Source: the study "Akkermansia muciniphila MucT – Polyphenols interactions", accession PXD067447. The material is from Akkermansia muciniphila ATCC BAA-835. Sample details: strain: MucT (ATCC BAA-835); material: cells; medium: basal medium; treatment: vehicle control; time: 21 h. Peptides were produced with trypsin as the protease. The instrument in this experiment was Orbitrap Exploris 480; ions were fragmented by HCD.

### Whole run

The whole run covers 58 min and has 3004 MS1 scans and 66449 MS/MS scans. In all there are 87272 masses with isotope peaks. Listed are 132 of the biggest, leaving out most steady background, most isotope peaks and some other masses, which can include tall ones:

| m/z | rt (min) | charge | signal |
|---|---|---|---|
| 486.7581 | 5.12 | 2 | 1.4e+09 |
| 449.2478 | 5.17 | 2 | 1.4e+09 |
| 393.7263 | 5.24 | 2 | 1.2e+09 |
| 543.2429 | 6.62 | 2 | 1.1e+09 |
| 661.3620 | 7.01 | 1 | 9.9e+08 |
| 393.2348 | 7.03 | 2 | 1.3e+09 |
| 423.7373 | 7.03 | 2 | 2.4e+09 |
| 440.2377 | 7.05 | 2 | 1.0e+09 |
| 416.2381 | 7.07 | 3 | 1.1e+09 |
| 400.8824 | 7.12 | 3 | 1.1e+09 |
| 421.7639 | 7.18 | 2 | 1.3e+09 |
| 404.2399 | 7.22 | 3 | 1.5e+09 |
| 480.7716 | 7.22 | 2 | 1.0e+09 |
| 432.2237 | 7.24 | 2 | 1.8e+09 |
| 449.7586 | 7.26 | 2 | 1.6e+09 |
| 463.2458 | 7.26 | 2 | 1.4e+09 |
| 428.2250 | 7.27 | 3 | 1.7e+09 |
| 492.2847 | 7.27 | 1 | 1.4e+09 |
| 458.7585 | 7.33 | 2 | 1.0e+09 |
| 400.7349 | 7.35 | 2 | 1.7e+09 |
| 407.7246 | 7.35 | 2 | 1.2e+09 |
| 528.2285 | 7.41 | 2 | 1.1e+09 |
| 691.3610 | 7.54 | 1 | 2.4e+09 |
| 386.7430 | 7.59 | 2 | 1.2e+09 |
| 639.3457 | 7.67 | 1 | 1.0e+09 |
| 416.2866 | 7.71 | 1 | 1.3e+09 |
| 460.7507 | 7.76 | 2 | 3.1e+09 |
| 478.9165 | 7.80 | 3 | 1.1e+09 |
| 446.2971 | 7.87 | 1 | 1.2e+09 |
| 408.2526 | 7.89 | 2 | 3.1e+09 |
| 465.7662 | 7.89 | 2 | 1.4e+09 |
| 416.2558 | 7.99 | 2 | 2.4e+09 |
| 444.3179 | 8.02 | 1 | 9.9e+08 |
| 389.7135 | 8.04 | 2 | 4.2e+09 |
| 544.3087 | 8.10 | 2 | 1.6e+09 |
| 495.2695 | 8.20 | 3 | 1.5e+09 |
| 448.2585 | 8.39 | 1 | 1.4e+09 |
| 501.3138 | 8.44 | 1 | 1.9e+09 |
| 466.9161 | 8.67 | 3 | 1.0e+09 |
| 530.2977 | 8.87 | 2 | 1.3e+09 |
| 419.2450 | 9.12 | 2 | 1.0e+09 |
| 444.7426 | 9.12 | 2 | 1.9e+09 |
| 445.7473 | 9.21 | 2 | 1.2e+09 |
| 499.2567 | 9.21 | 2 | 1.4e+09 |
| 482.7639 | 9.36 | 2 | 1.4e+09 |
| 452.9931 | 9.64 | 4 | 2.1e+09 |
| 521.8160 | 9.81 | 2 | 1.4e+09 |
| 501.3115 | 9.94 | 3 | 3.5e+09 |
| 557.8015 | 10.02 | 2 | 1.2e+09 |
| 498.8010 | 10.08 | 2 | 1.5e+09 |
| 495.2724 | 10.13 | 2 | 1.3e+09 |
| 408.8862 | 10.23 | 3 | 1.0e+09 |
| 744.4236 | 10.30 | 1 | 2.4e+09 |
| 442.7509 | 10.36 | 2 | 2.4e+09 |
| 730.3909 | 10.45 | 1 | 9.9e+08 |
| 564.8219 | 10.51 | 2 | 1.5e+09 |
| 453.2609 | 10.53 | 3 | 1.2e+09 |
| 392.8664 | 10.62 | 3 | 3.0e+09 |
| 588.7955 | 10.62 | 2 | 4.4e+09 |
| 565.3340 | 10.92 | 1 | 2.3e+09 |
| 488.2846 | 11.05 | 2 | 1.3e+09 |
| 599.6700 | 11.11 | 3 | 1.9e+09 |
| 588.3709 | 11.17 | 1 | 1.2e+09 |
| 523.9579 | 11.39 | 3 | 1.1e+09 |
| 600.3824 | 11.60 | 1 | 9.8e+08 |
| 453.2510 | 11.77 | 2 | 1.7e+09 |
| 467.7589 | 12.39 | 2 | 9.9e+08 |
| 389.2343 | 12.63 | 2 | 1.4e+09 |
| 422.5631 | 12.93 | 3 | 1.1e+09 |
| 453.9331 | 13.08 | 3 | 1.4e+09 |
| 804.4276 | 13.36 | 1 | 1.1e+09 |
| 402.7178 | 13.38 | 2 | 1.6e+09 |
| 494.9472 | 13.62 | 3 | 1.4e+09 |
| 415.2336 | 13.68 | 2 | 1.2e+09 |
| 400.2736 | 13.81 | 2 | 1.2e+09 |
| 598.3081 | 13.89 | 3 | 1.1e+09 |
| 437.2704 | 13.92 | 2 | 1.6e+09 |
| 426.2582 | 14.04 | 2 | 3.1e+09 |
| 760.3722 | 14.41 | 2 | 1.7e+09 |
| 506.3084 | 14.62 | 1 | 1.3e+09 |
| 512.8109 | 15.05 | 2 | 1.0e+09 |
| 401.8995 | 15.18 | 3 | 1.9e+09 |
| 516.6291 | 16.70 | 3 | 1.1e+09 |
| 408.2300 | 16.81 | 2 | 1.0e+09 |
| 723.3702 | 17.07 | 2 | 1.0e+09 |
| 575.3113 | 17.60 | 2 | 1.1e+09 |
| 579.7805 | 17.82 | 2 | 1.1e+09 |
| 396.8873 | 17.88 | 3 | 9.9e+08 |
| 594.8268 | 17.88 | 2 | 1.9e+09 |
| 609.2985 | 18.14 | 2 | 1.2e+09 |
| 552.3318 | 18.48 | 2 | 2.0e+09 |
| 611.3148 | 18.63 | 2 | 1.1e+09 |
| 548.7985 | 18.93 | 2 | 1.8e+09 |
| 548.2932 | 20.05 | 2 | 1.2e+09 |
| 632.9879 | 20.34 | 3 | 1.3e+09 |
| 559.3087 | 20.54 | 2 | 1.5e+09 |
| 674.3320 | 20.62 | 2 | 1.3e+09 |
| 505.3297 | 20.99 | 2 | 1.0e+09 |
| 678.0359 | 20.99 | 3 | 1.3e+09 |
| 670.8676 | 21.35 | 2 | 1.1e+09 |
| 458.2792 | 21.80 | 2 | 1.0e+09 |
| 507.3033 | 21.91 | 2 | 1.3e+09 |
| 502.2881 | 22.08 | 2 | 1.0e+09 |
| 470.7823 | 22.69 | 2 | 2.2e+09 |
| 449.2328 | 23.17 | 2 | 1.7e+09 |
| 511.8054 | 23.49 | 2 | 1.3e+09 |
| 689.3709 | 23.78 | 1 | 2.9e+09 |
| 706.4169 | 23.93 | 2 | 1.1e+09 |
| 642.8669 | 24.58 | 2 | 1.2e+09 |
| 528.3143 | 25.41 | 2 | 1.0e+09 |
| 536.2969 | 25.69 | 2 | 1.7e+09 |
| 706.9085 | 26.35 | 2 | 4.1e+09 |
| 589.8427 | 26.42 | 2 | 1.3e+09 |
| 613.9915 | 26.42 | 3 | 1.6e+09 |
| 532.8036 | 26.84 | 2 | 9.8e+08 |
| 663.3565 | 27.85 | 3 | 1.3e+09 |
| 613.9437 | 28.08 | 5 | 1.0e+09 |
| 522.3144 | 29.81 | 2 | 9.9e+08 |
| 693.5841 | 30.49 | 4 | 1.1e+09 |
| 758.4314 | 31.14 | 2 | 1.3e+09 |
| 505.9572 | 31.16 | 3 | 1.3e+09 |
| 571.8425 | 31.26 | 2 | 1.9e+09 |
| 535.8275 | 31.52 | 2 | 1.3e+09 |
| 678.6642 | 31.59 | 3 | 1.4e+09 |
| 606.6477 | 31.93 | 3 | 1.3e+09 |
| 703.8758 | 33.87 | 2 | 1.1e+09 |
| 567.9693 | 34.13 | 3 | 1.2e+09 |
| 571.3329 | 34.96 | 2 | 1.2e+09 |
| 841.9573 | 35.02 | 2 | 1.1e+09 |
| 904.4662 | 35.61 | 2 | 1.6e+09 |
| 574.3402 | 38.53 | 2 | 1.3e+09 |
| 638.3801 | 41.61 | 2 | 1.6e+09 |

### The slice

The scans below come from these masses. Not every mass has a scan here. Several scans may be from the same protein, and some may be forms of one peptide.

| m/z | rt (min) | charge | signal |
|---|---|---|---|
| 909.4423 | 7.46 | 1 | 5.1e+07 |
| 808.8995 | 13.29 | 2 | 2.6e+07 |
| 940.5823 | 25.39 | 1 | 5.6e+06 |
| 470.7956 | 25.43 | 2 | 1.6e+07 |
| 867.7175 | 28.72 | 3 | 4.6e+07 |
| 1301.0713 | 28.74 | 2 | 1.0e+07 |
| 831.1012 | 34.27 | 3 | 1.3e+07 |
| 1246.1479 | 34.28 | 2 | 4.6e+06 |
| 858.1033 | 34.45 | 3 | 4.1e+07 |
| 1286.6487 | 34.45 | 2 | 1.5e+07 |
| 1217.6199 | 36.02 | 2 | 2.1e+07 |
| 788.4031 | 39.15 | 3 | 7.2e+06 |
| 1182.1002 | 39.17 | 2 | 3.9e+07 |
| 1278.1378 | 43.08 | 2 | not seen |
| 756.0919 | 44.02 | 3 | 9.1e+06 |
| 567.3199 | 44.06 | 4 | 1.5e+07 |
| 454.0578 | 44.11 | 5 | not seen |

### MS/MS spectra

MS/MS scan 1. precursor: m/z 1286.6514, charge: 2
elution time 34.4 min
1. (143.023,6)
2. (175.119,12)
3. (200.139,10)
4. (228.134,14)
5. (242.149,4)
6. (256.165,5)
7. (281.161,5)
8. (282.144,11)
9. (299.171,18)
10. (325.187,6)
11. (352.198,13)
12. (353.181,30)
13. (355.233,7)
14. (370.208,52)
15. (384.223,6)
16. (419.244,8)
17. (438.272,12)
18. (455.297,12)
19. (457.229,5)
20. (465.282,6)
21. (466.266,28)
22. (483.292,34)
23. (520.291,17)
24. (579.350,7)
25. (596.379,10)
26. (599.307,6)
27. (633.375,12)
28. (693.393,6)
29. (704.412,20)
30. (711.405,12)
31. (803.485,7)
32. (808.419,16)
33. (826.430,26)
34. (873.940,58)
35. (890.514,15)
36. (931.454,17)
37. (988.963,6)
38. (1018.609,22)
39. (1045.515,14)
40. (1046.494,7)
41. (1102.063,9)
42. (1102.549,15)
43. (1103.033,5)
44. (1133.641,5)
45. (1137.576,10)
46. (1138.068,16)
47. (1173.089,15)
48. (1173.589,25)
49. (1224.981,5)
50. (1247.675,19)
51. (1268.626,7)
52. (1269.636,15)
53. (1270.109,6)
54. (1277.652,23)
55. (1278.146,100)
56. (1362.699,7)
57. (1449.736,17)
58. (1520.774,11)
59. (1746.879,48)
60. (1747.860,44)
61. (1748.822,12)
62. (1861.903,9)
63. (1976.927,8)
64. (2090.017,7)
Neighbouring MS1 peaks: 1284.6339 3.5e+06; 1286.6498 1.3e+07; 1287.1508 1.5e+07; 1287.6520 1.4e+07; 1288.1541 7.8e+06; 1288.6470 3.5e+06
Labelled peaks: y1 175.119; y3 419.244; y4 520.291; y5 633.375; y6 704.412; y7 803.485; y8 890.514; y9 1018.609; y10 1133.641; y11 1247.675; y12 1362.699; y13 1449.736; y14 1520.774; y16 1746.879; y16^2 873.940; y17 1861.903; y17^2 931.454; y18 1976.927; y18^2 988.963; y19 2090.017; y19^2 1045.515; y20^2 1102.063; y21^2 1137.576; y22^2 1173.089; b2 228.134; b3 299.171; b4 370.208; b5 483.292; b6 596.379; b7 711.405; b8 826.430; b3-H2O 281.161; b3-NH3 282.144; b4-H2O 352.198; b4-NH3 353.181; b5-H2O 465.282; b5-NH3 466.266; b6-NH3 579.350; b7-H2O 693.393; b8-H2O 808.419; a2 200.139; a5 455.297; prec-H2O^2 1277.652; prec-NH3^2 1278.146; internal-VAA 242.149; internal-AAI 256.165; internal-VAAI 355.233; internal-ILDD 457.229; y21^2 isotope 1138.068; y22^2 isotope 1173.589
Ranking:
1) QVAAILDDPEASDNDKSVALTMLR [secure]

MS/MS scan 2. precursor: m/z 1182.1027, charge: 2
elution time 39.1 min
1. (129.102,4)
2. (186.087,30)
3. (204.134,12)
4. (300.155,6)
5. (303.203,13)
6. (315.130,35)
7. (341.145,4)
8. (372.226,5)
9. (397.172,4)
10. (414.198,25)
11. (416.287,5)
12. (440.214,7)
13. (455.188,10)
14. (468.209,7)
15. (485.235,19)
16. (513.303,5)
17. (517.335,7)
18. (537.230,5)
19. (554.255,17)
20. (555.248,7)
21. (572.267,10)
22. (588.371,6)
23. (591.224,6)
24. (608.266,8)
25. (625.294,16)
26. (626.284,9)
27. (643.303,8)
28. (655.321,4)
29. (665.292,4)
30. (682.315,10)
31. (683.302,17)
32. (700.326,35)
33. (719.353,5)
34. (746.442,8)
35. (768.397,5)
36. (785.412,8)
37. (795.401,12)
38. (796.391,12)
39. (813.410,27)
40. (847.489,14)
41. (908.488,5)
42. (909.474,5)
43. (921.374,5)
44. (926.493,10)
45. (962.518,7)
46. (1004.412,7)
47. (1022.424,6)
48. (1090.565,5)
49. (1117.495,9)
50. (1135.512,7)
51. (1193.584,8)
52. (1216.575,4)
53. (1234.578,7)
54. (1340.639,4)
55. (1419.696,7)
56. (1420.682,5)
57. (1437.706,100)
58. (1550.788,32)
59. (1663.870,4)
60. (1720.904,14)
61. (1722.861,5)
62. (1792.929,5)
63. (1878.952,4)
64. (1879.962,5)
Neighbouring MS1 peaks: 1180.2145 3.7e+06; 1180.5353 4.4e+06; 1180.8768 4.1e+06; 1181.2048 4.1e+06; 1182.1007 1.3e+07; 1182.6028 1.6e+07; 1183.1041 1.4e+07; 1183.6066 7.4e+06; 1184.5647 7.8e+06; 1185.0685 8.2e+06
Labelled peaks: y2 204.134; y3 303.203; y4 416.287; y5 517.335; y6 588.371; y8 746.442; y9 847.489; y10 962.518; y11 1090.565; y12 1193.584; y13 1340.639; y14 1437.706; y14^2 719.353; y15 1550.788; y16 1663.870; y17 1720.904; y19 1878.952; b2 186.087; b3 315.130; b4 414.198; b5 485.235; b6 572.267; b7 643.303; b8 700.326; b9 813.410; b10 926.493; y1-H2O 129.102; y14-H2O 1419.696; y14-NH3 1420.682; b4-NH3 397.172; b5-NH3 468.209; b6-H2O 554.255; b7-H2O 625.294; b7-NH3 626.284; b8-H2O 682.315; b8-NH3 683.302; b9-H2O 795.401; b10-H2O 908.488; b10-NH3 909.474; a9 785.412; internal-AEV 300.155; internal-PFCQD 591.224; y19 isotope 1879.962
Ranking:
1) NAEVASAGILPFCQDTGTATIVGK [secure]

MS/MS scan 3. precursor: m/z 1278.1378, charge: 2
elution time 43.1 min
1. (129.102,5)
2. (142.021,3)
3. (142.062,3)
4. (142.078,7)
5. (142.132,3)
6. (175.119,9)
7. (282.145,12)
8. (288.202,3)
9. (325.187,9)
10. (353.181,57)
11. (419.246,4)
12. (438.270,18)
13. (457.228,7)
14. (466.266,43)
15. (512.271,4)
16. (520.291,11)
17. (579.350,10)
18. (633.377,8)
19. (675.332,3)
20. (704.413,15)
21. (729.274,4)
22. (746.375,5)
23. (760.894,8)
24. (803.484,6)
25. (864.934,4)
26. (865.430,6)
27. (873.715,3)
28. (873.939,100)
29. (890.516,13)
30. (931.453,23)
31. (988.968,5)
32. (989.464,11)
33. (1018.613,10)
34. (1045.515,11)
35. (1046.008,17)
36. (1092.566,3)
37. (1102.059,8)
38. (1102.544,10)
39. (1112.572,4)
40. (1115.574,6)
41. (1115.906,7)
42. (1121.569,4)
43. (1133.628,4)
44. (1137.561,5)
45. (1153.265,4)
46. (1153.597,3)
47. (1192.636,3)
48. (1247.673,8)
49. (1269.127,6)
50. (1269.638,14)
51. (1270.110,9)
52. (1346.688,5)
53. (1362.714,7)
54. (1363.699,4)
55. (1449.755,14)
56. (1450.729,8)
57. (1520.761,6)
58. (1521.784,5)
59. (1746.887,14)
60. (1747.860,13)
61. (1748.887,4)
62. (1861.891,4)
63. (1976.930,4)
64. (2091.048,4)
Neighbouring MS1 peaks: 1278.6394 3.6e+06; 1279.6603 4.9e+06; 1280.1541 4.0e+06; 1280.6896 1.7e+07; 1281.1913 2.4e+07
Against scan 1, the neutral mass is about 17.03 Da lighter. The peaks in common include scan 1's y16^2, y17, y17^2, y18, y18^2, y19^2, y20^2 and y21^2. Moved by the same mass: that scan's b3 to 282.145, b4 to 353.181, b5 to 466.266, b6 to 579.350.
Labelled peaks: y1 175.119; y2 288.202; y3 419.246; y4 520.291; y5 633.377; y6 704.413; y7 803.484; y8 890.516; y9 1018.613; y10 1133.628; y11 1247.673; y12 1362.714; y13 1449.755; y14 1520.761; y14^2 760.894; y16 1746.887; y16^2 873.939; y17 1861.891; y17^2 931.453; y18 1976.930; y18^2 988.968; y19^2 1045.515; y20^2 1102.059; y21^2 1137.561; b3 282.145; b4 353.181; b5 466.266; b6 579.350; y16-H2O^2 864.934; y16-NH3^2 865.430; a4 325.187; a5 438.270; prec-H2O^2 1269.127; prec-NH3^2 1269.638; internal-ILDD 457.228; y18^2 isotope 989.464; y19^2 isotope 1046.008
Ranking:
1) [-17.0265]-QVAAILDDPEASDNDKSVALTMLR [secure]

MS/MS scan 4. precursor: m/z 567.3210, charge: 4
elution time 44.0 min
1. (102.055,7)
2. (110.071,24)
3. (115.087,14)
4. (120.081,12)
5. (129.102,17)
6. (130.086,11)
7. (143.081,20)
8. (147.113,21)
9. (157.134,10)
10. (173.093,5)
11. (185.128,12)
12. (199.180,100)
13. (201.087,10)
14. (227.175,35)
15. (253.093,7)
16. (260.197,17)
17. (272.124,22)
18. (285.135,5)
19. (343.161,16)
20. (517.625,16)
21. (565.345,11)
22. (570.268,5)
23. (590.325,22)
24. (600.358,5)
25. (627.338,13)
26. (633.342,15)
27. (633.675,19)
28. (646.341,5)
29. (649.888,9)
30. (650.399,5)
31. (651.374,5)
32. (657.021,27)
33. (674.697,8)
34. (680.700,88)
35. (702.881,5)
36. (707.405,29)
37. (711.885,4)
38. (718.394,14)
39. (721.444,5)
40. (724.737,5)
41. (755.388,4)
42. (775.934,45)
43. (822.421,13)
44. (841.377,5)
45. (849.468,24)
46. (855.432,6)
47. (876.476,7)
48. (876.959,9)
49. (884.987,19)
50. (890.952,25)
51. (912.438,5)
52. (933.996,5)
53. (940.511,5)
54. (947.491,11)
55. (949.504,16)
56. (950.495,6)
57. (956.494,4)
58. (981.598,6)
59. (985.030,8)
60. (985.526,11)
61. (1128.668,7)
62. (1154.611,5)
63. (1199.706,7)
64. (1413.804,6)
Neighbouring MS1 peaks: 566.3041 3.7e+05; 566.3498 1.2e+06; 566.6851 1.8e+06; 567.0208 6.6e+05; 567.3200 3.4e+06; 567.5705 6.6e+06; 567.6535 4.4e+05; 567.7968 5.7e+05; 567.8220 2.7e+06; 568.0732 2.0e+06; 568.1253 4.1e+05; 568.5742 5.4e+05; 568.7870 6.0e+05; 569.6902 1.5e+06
Labelled peaks: y1 147.113; y2 260.197; y5 565.345; y6 721.444; y8 981.598; y9 1128.668; y10 1199.706; y10^2 600.358; y11^2 649.888; y12 1413.804; y12^2 707.405; y13^2 775.934; y13^3 517.625; y14^2 849.468; y15^2 884.987; y15^3 590.325; y16^2 949.504; y16^3 633.342; y17^2 985.030; y17^3 657.021; y18^3 680.700; y19^3 718.394; b2 227.175; y1-H2O 129.102; y1-NH3 130.086; y15-NH3^2 876.476; y16-H2O^2 940.511; a2 199.180; internal-AA-CO 115.087; internal-AA 143.081; internal-LA-CO 157.134; internal-AE-CO 173.093; internal-LA 185.128; internal-AE 201.087; internal-HD 253.093; internal-AAE 272.124; internal-FH 285.135; internal-AAEA 343.161; imm E 102.055; imm H 110.071; imm F 120.081; y16^3 isotope 633.675; y17^2 isotope 985.526
Ranking:
1) LLAAEAFHDVAFFLRPAHLK [secure]

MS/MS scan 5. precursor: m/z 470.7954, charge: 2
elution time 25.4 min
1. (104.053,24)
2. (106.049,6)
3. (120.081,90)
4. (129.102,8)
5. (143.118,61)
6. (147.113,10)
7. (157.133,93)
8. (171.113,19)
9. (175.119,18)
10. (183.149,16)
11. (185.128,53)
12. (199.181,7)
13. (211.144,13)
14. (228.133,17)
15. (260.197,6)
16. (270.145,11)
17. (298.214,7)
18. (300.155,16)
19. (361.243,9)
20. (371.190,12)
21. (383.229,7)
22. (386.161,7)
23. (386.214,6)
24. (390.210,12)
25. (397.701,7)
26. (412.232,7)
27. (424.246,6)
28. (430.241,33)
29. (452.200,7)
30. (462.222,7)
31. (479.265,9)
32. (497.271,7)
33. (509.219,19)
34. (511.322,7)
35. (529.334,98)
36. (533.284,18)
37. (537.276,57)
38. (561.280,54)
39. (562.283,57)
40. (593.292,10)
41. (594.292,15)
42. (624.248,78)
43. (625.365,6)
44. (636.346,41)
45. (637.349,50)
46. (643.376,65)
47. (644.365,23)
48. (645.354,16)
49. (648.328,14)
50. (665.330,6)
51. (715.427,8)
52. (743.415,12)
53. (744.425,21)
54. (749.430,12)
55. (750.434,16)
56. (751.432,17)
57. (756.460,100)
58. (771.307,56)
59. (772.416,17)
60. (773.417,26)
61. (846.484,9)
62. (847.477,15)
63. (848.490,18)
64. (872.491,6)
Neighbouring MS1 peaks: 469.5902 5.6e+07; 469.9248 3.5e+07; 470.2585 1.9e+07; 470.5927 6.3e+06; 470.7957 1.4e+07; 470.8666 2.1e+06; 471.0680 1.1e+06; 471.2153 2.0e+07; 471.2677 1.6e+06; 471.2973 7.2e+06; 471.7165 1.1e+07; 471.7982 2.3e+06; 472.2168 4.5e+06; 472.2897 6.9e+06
Labelled peaks: y1 147.113; y2 260.197; y3 361.243; y5 529.334; y6 643.376; y7 756.460; b2 185.128; b3 298.214; y1-H2O 129.102; y5-H2O 511.322; y6-H2O 625.365; a2 157.133; internal-PAT 270.145; internal-PATL 383.229
Ranking:
1) ALLNPATLK [secure]

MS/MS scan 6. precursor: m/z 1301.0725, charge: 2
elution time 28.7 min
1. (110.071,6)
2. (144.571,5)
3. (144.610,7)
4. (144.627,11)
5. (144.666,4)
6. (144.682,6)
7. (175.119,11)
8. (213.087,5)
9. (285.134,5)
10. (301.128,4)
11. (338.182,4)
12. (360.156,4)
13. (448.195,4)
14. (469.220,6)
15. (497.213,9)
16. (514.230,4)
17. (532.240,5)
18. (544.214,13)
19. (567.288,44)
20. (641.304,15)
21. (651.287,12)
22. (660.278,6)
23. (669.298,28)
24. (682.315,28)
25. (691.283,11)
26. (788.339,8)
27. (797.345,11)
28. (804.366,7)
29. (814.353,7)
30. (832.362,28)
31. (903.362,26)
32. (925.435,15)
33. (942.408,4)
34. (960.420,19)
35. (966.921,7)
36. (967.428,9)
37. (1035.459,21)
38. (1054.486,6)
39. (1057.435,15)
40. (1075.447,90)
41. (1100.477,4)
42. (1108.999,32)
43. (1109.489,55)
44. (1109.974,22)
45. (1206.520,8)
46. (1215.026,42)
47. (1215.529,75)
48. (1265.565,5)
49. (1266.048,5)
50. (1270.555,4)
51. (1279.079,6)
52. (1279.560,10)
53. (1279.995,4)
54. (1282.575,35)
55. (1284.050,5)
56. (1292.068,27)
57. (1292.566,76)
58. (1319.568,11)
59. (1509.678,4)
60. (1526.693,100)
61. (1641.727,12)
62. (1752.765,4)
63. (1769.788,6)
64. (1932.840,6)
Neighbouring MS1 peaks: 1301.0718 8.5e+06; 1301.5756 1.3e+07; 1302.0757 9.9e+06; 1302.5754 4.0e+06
Labelled peaks: y1 175.119; y2 338.182; y4 567.288; y5 682.315; y6 797.345; y7 925.435; y8 1054.486; y10 1282.575; y12 1526.693; y13 1641.727; y14 1769.788; y15 1932.840; y15^2 966.921; y16^2 1035.459; y19^2 1215.026; b5 532.240; b6 669.298; b7 832.362; b8 960.420; b9 1075.447; b11 1319.568; y12-NH3 1509.678; y14-NH3 1752.765; y17-NH3^2 1100.477; y19-NH3^2 1206.520; b5-H2O 514.230; b6-H2O 651.287; b7-H2O 814.353; b8-H2O 942.408; b9-H2O 1057.435; a6 641.304; a7 804.366; prec-H2O^2 1292.068; prec-NH3^2 1292.566; internal-PD 213.087; internal-FH 285.134; internal-HY 301.128; internal-PDF 360.156; internal-FHY 448.195; internal-PDFH 497.213; internal-HYQD 544.214; internal-PDFHY 660.278; internal-PDFHYQ 788.339; imm H 110.071; y15^2 isotope 967.428; y19^2 isotope 1215.529
Ranking:
1) ATPDFHYQDPFPMEKDDTQYR [secure]

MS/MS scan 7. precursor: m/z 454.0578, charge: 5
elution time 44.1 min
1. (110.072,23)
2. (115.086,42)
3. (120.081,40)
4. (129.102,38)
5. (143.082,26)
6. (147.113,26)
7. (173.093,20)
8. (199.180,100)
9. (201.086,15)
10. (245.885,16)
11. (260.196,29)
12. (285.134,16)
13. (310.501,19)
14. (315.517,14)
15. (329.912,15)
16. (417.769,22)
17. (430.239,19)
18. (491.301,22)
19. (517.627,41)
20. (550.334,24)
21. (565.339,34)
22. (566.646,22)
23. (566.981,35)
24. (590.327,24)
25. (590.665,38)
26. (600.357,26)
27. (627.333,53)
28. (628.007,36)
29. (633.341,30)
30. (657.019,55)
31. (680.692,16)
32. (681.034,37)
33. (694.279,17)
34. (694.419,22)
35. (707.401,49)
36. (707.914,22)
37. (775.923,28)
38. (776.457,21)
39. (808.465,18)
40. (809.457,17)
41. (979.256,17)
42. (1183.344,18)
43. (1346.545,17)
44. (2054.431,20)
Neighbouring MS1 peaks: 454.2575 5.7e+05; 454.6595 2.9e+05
The same neutral mass as scan 4, at another charge and at about the same time. The peaks in common include that scan's y10^2, y12^2, y13^2, y13^3, y15^3, y16^3, y17^3 and y18^3.
Labelled peaks: y1 147.113; y2 260.196; y5 565.339; y7^2 417.769; y8^2 491.301; y10^2 600.357; y12^2 707.401; y13^2 775.923; y13^3 517.627; y14^3 566.646; y15^3 590.327; y16^3 633.341; y17^3 657.019; y18^3 680.692; y1-H2O 129.102; a2 199.180; internal-AA-CO 115.086; internal-AA 143.082; internal-AE-CO 173.093; internal-AE 201.086; internal-FH 285.134; imm H 110.072; imm F 120.081; y14^3 isotope 566.981; y15^3 isotope 590.665
Ranking:
1) LLAAEAFHDVAFFLRPAHLK [secure]

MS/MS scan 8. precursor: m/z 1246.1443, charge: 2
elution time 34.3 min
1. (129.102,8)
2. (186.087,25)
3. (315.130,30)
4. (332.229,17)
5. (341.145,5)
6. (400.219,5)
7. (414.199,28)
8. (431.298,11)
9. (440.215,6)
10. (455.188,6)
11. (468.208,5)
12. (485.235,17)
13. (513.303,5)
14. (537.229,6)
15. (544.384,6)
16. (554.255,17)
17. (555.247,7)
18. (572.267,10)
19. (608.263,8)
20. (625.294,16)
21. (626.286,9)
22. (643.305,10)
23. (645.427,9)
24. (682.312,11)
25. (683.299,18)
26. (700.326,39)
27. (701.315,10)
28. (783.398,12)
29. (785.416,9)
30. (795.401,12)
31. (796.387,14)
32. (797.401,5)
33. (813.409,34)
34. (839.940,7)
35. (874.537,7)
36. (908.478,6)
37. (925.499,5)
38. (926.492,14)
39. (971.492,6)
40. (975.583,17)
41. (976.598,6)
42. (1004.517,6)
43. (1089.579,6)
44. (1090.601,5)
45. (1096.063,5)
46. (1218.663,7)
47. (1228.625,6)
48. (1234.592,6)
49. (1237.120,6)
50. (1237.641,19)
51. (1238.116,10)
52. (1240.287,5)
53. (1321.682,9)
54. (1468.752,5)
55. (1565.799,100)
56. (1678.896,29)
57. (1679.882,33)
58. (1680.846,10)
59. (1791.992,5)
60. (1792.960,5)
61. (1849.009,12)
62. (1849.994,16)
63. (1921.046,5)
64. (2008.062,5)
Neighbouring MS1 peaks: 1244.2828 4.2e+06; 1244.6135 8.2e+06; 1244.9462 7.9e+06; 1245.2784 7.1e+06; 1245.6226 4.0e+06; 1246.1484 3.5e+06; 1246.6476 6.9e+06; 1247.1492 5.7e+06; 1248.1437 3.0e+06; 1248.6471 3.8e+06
Compared with scan 2, this peptide measures about 128.08 Da heavier. Shared peaks include that scan's b3, b4, b5, b6, b7, b8, b9 and b10. Moved by the same mass: scan 2's y5 to 645.427 (y6 here), y8 to 874.537 (y9 here), y9 to 975.583 (y10 here), y10 to 1090.601 (y11 here), y11 to 1218.663 (y12 here).
Labelled peaks: y3 332.229; y4 431.298; y5 544.384; y6 645.427; y9 874.537; y10 975.583; y11 1090.601; y12 1218.663; y13 1321.682; y14 1468.752; y15 1565.799; y15^2 783.398; y16 1678.896; y16^2 839.940; y18 1849.009; b2 186.087; b3 315.130; b4 414.199; b5 485.235; b6 572.267; b7 643.305; b8 700.326; b9 813.409; b10 926.492; y1-H2O 129.102; b5-NH3 468.208; b6-H2O 554.255; b6-NH3 555.247; b7-H2O 625.294; b8-H2O 682.312; b8-NH3 683.299; b9-H2O 795.401; b9-NH3 796.387; b10-H2O 908.478; a9 785.416; prec-NH3^2 1237.641
Ranking:
1) NAEVASAGILPFCQDTGTATIVGKK [secure]

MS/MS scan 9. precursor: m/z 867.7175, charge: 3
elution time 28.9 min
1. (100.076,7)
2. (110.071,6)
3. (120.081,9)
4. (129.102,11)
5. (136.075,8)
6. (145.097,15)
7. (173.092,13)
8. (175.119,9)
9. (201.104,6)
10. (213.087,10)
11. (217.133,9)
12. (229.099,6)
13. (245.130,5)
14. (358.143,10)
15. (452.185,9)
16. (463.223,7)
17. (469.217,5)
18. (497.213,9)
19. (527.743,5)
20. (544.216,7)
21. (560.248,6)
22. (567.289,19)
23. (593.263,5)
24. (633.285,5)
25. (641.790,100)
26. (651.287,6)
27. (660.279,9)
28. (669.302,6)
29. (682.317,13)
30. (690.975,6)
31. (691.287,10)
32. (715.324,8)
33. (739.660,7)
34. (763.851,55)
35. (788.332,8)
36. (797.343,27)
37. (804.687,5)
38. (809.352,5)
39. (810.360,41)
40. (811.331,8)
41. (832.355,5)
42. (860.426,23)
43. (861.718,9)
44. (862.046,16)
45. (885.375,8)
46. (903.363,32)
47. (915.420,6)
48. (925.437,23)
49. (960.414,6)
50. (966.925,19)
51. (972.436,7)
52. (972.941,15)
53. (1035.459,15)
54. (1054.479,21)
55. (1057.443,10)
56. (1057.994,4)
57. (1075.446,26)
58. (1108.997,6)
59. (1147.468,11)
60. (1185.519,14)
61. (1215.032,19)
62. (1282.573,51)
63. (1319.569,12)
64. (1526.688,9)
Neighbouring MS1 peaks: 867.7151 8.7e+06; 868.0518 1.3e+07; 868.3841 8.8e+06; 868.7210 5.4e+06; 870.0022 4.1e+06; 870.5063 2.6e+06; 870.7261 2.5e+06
Same neutral mass as scan 6, at another charge and at about the same time. Recurring here: scan 6's y6, y7, y8, y10, y12, y15^2, y16^2 and y19^2.
Labelled peaks: y1 175.119; y4 567.289; y5 682.317; y6 797.343; y7 925.437; y7^2 463.223; y8 1054.479; y8^2 527.743; y9 1185.519; y9^2 593.263; y10 1282.573; y10^2 641.790; y11^2 715.324; y12 1526.688; y12^2 763.851; y15^2 966.925; y16^2 1035.459; y17^2 1108.997; y19^2 1215.032; y19^3 810.360; b2 173.092; b6 669.302; b7 832.355; b8 960.414; b9 1075.446; b11 1319.569; b6-H2O 651.287; b9-H2O 1057.443; a2 145.097; prec-H2O^3 861.718; prec-NH3^3 862.046; internal-PM-CO 201.104; internal-PD 213.087; internal-PF-CO 217.133; internal-PM 229.099; internal-PF 245.130; internal-PME 358.143; internal-PDFH 497.213; internal-HYQD 544.216; internal-PDFHY 660.279; internal-PDFHYQ 788.332; imm H 110.071; imm F 120.081; imm Y 136.075
Ranking:
1) ATPDFHYQDPFPMEKDDTQYR [secure]

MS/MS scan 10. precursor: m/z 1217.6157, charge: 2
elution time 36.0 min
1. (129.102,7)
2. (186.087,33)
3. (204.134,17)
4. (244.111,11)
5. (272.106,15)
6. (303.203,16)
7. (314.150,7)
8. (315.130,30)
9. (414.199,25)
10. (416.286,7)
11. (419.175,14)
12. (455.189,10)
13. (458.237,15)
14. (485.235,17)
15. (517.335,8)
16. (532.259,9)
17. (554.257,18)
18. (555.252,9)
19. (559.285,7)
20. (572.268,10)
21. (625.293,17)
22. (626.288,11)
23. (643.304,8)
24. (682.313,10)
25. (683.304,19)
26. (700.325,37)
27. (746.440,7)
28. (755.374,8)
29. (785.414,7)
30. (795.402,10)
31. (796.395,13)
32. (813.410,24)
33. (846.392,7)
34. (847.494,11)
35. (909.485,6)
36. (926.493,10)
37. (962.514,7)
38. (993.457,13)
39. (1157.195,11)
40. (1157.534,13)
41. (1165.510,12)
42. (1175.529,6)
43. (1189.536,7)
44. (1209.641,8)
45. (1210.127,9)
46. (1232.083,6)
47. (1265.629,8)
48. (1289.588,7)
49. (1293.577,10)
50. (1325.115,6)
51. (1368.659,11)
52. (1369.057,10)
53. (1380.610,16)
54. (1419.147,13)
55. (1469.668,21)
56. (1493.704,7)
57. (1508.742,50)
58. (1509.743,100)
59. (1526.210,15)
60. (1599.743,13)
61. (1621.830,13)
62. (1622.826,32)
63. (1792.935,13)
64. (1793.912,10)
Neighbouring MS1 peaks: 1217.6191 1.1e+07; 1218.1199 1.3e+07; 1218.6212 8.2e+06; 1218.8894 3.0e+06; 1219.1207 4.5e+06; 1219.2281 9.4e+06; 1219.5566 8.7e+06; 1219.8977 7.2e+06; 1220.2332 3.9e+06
Against scan 2, this peptide measures about 71.03 Da heavier. Recurring here: that scan's b10, y2, y3, y4, y5, y8, y9 and y10. Moved by the same mass: that scan's y14 to 1508.742, y15 to 1621.830.
Labelled peaks: y2 204.134; y3 303.203; y4 416.286; y5 517.335; y8 746.440; y9 847.494; y10 962.514; y14 1508.742; y15 1621.830; b2 186.087; b3 315.130; b4 414.199; b5 485.235; b6 572.268; b7 643.304; b8 700.325; b9 813.410; b10 926.493; y1-H2O 129.102; b6-H2O 554.257; b7-H2O 625.293; b8-H2O 682.313; b8-NH3 683.304; b9-H2O 795.402; a9 785.414; internal-PFC[+71.0371] 419.175; internal-LPFC[+71.0371] 532.259
Ranking:
1) NAEVASAGILPFC[+71.0371]QDTGTATIVGK [favoured]

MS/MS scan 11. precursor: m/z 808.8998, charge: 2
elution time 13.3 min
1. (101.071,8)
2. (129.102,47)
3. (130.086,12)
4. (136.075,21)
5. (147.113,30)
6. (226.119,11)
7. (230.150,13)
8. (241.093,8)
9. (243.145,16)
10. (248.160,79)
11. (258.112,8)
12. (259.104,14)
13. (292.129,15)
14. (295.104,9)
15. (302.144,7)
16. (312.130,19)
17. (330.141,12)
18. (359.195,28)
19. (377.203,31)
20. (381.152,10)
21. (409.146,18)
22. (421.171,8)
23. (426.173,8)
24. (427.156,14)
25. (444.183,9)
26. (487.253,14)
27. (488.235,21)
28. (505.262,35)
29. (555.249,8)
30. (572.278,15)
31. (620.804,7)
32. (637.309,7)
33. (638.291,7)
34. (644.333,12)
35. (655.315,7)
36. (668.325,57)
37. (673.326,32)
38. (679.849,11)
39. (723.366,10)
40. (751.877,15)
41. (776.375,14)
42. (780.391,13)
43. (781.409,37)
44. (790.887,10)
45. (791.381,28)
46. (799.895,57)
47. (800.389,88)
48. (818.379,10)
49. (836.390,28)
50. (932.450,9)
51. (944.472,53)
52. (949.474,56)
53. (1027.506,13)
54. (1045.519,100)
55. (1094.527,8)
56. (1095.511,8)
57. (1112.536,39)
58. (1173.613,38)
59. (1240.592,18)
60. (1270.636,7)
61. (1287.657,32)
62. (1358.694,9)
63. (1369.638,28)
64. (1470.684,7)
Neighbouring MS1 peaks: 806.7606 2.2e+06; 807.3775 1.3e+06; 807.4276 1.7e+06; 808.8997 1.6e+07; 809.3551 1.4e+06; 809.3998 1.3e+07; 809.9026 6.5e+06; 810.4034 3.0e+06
Labelled peaks: y1 147.113; y2 248.160; y3 377.203; y4 505.262; y5 668.325; y6 781.409; y7 944.472; y8 1045.519; y9 1173.613; y10 1287.657; y10^2 644.333; y11 1358.694; y11^2 679.849; y12^2 723.366; y13^2 751.877; y14^2 780.391; b4 259.104; b5 330.141; b6 444.183; b7 572.278; b8 673.326; b9 836.390; b10 949.474; b11 1112.536; b12 1240.592; b12^2 620.804; b13 1369.638; b14 1470.684; y1-H2O 129.102; y1-NH3 130.086; y2-H2O 230.150; y3-H2O 359.195; y4-H2O 487.253; y4-NH3 488.235; y8-H2O 1027.506; y10-NH3 1270.636; b4-H2O 241.093; b5-H2O 312.130; b6-H2O 426.173; b6-NH3 427.156; b7-NH3 555.249; b8-H2O 655.315; b9-H2O 818.379; b10-NH3 932.450; b11-H2O 1094.527; b11-NH3 1095.511; a5 302.144; prec-H2O^2 799.895; prec-NH3^2 800.389; internal-NK 243.145; internal-YQ 292.129; internal-YQE 421.171; imm Q 101.071; imm Y 136.075
Ranking:
1) GGGSANKTYLYQETK [secure]

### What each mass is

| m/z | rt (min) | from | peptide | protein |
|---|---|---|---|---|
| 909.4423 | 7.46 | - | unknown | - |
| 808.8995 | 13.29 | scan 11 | GGGSANKTYLYQETK | Fumarate hydratase class I (B2UPS4) |
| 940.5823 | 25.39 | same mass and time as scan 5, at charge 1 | ALLNPATLK | Fumarate hydratase class I (B2UPS4) |
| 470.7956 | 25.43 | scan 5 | ALLNPATLK | Fumarate hydratase class I (B2UPS4) |
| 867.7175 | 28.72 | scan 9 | ATPDFHYQDPFPMEKDDTQYR | Fumarate hydratase class I (B2UPS4) |
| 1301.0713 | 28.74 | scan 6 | ATPDFHYQDPFPMEKDDTQYR | Fumarate hydratase class I (B2UPS4) |
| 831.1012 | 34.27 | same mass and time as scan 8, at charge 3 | NAEVASAGILPFCQDTGTATIVGKK | Fumarate hydratase class I (B2UPS4) |
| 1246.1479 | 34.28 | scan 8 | NAEVASAGILPFCQDTGTATIVGKK | Fumarate hydratase class I (B2UPS4) |
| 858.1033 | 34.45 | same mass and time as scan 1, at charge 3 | QVAAILDDPEASDNDKSVALTMLR | Fumarate hydratase class I (B2UPS4) |
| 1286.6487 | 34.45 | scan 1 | QVAAILDDPEASDNDKSVALTMLR | Fumarate hydratase class I (B2UPS4) |
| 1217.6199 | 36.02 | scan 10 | NAEVASAGILPFC[+71.0371]QDTGTATIVGK (uncertain) | Fumarate hydratase class I (B2UPS4), if the peptide is right |
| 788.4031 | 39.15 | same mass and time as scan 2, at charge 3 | NAEVASAGILPFCQDTGTATIVGK | Fumarate hydratase class I (B2UPS4) |
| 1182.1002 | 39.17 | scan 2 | NAEVASAGILPFCQDTGTATIVGK | Fumarate hydratase class I (B2UPS4) |
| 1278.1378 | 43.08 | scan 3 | [-17.0265]-QVAAILDDPEASDNDKSVALTMLR | Fumarate hydratase class I (B2UPS4) |
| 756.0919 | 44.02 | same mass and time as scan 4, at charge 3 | LLAAEAFHDVAFFLRPAHLK | Fumarate hydratase class I (B2UPS4) |
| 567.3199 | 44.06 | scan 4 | LLAAEAFHDVAFFLRPAHLK | Fumarate hydratase class I (B2UPS4) |
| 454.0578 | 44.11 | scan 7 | LLAAEAFHDVAFFLRPAHLK | Fumarate hydratase class I (B2UPS4) |

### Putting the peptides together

- Scans 1, 2, 3, 4, 5, 6, 7, 8, 9 and 11: 7 peptides of Fumarate hydratase class I (Amuc_2144, B2UPS4). These scans cover residues 2-22, 49-117 and 186-209 of its 548 residues. Scan 10 may belong here too.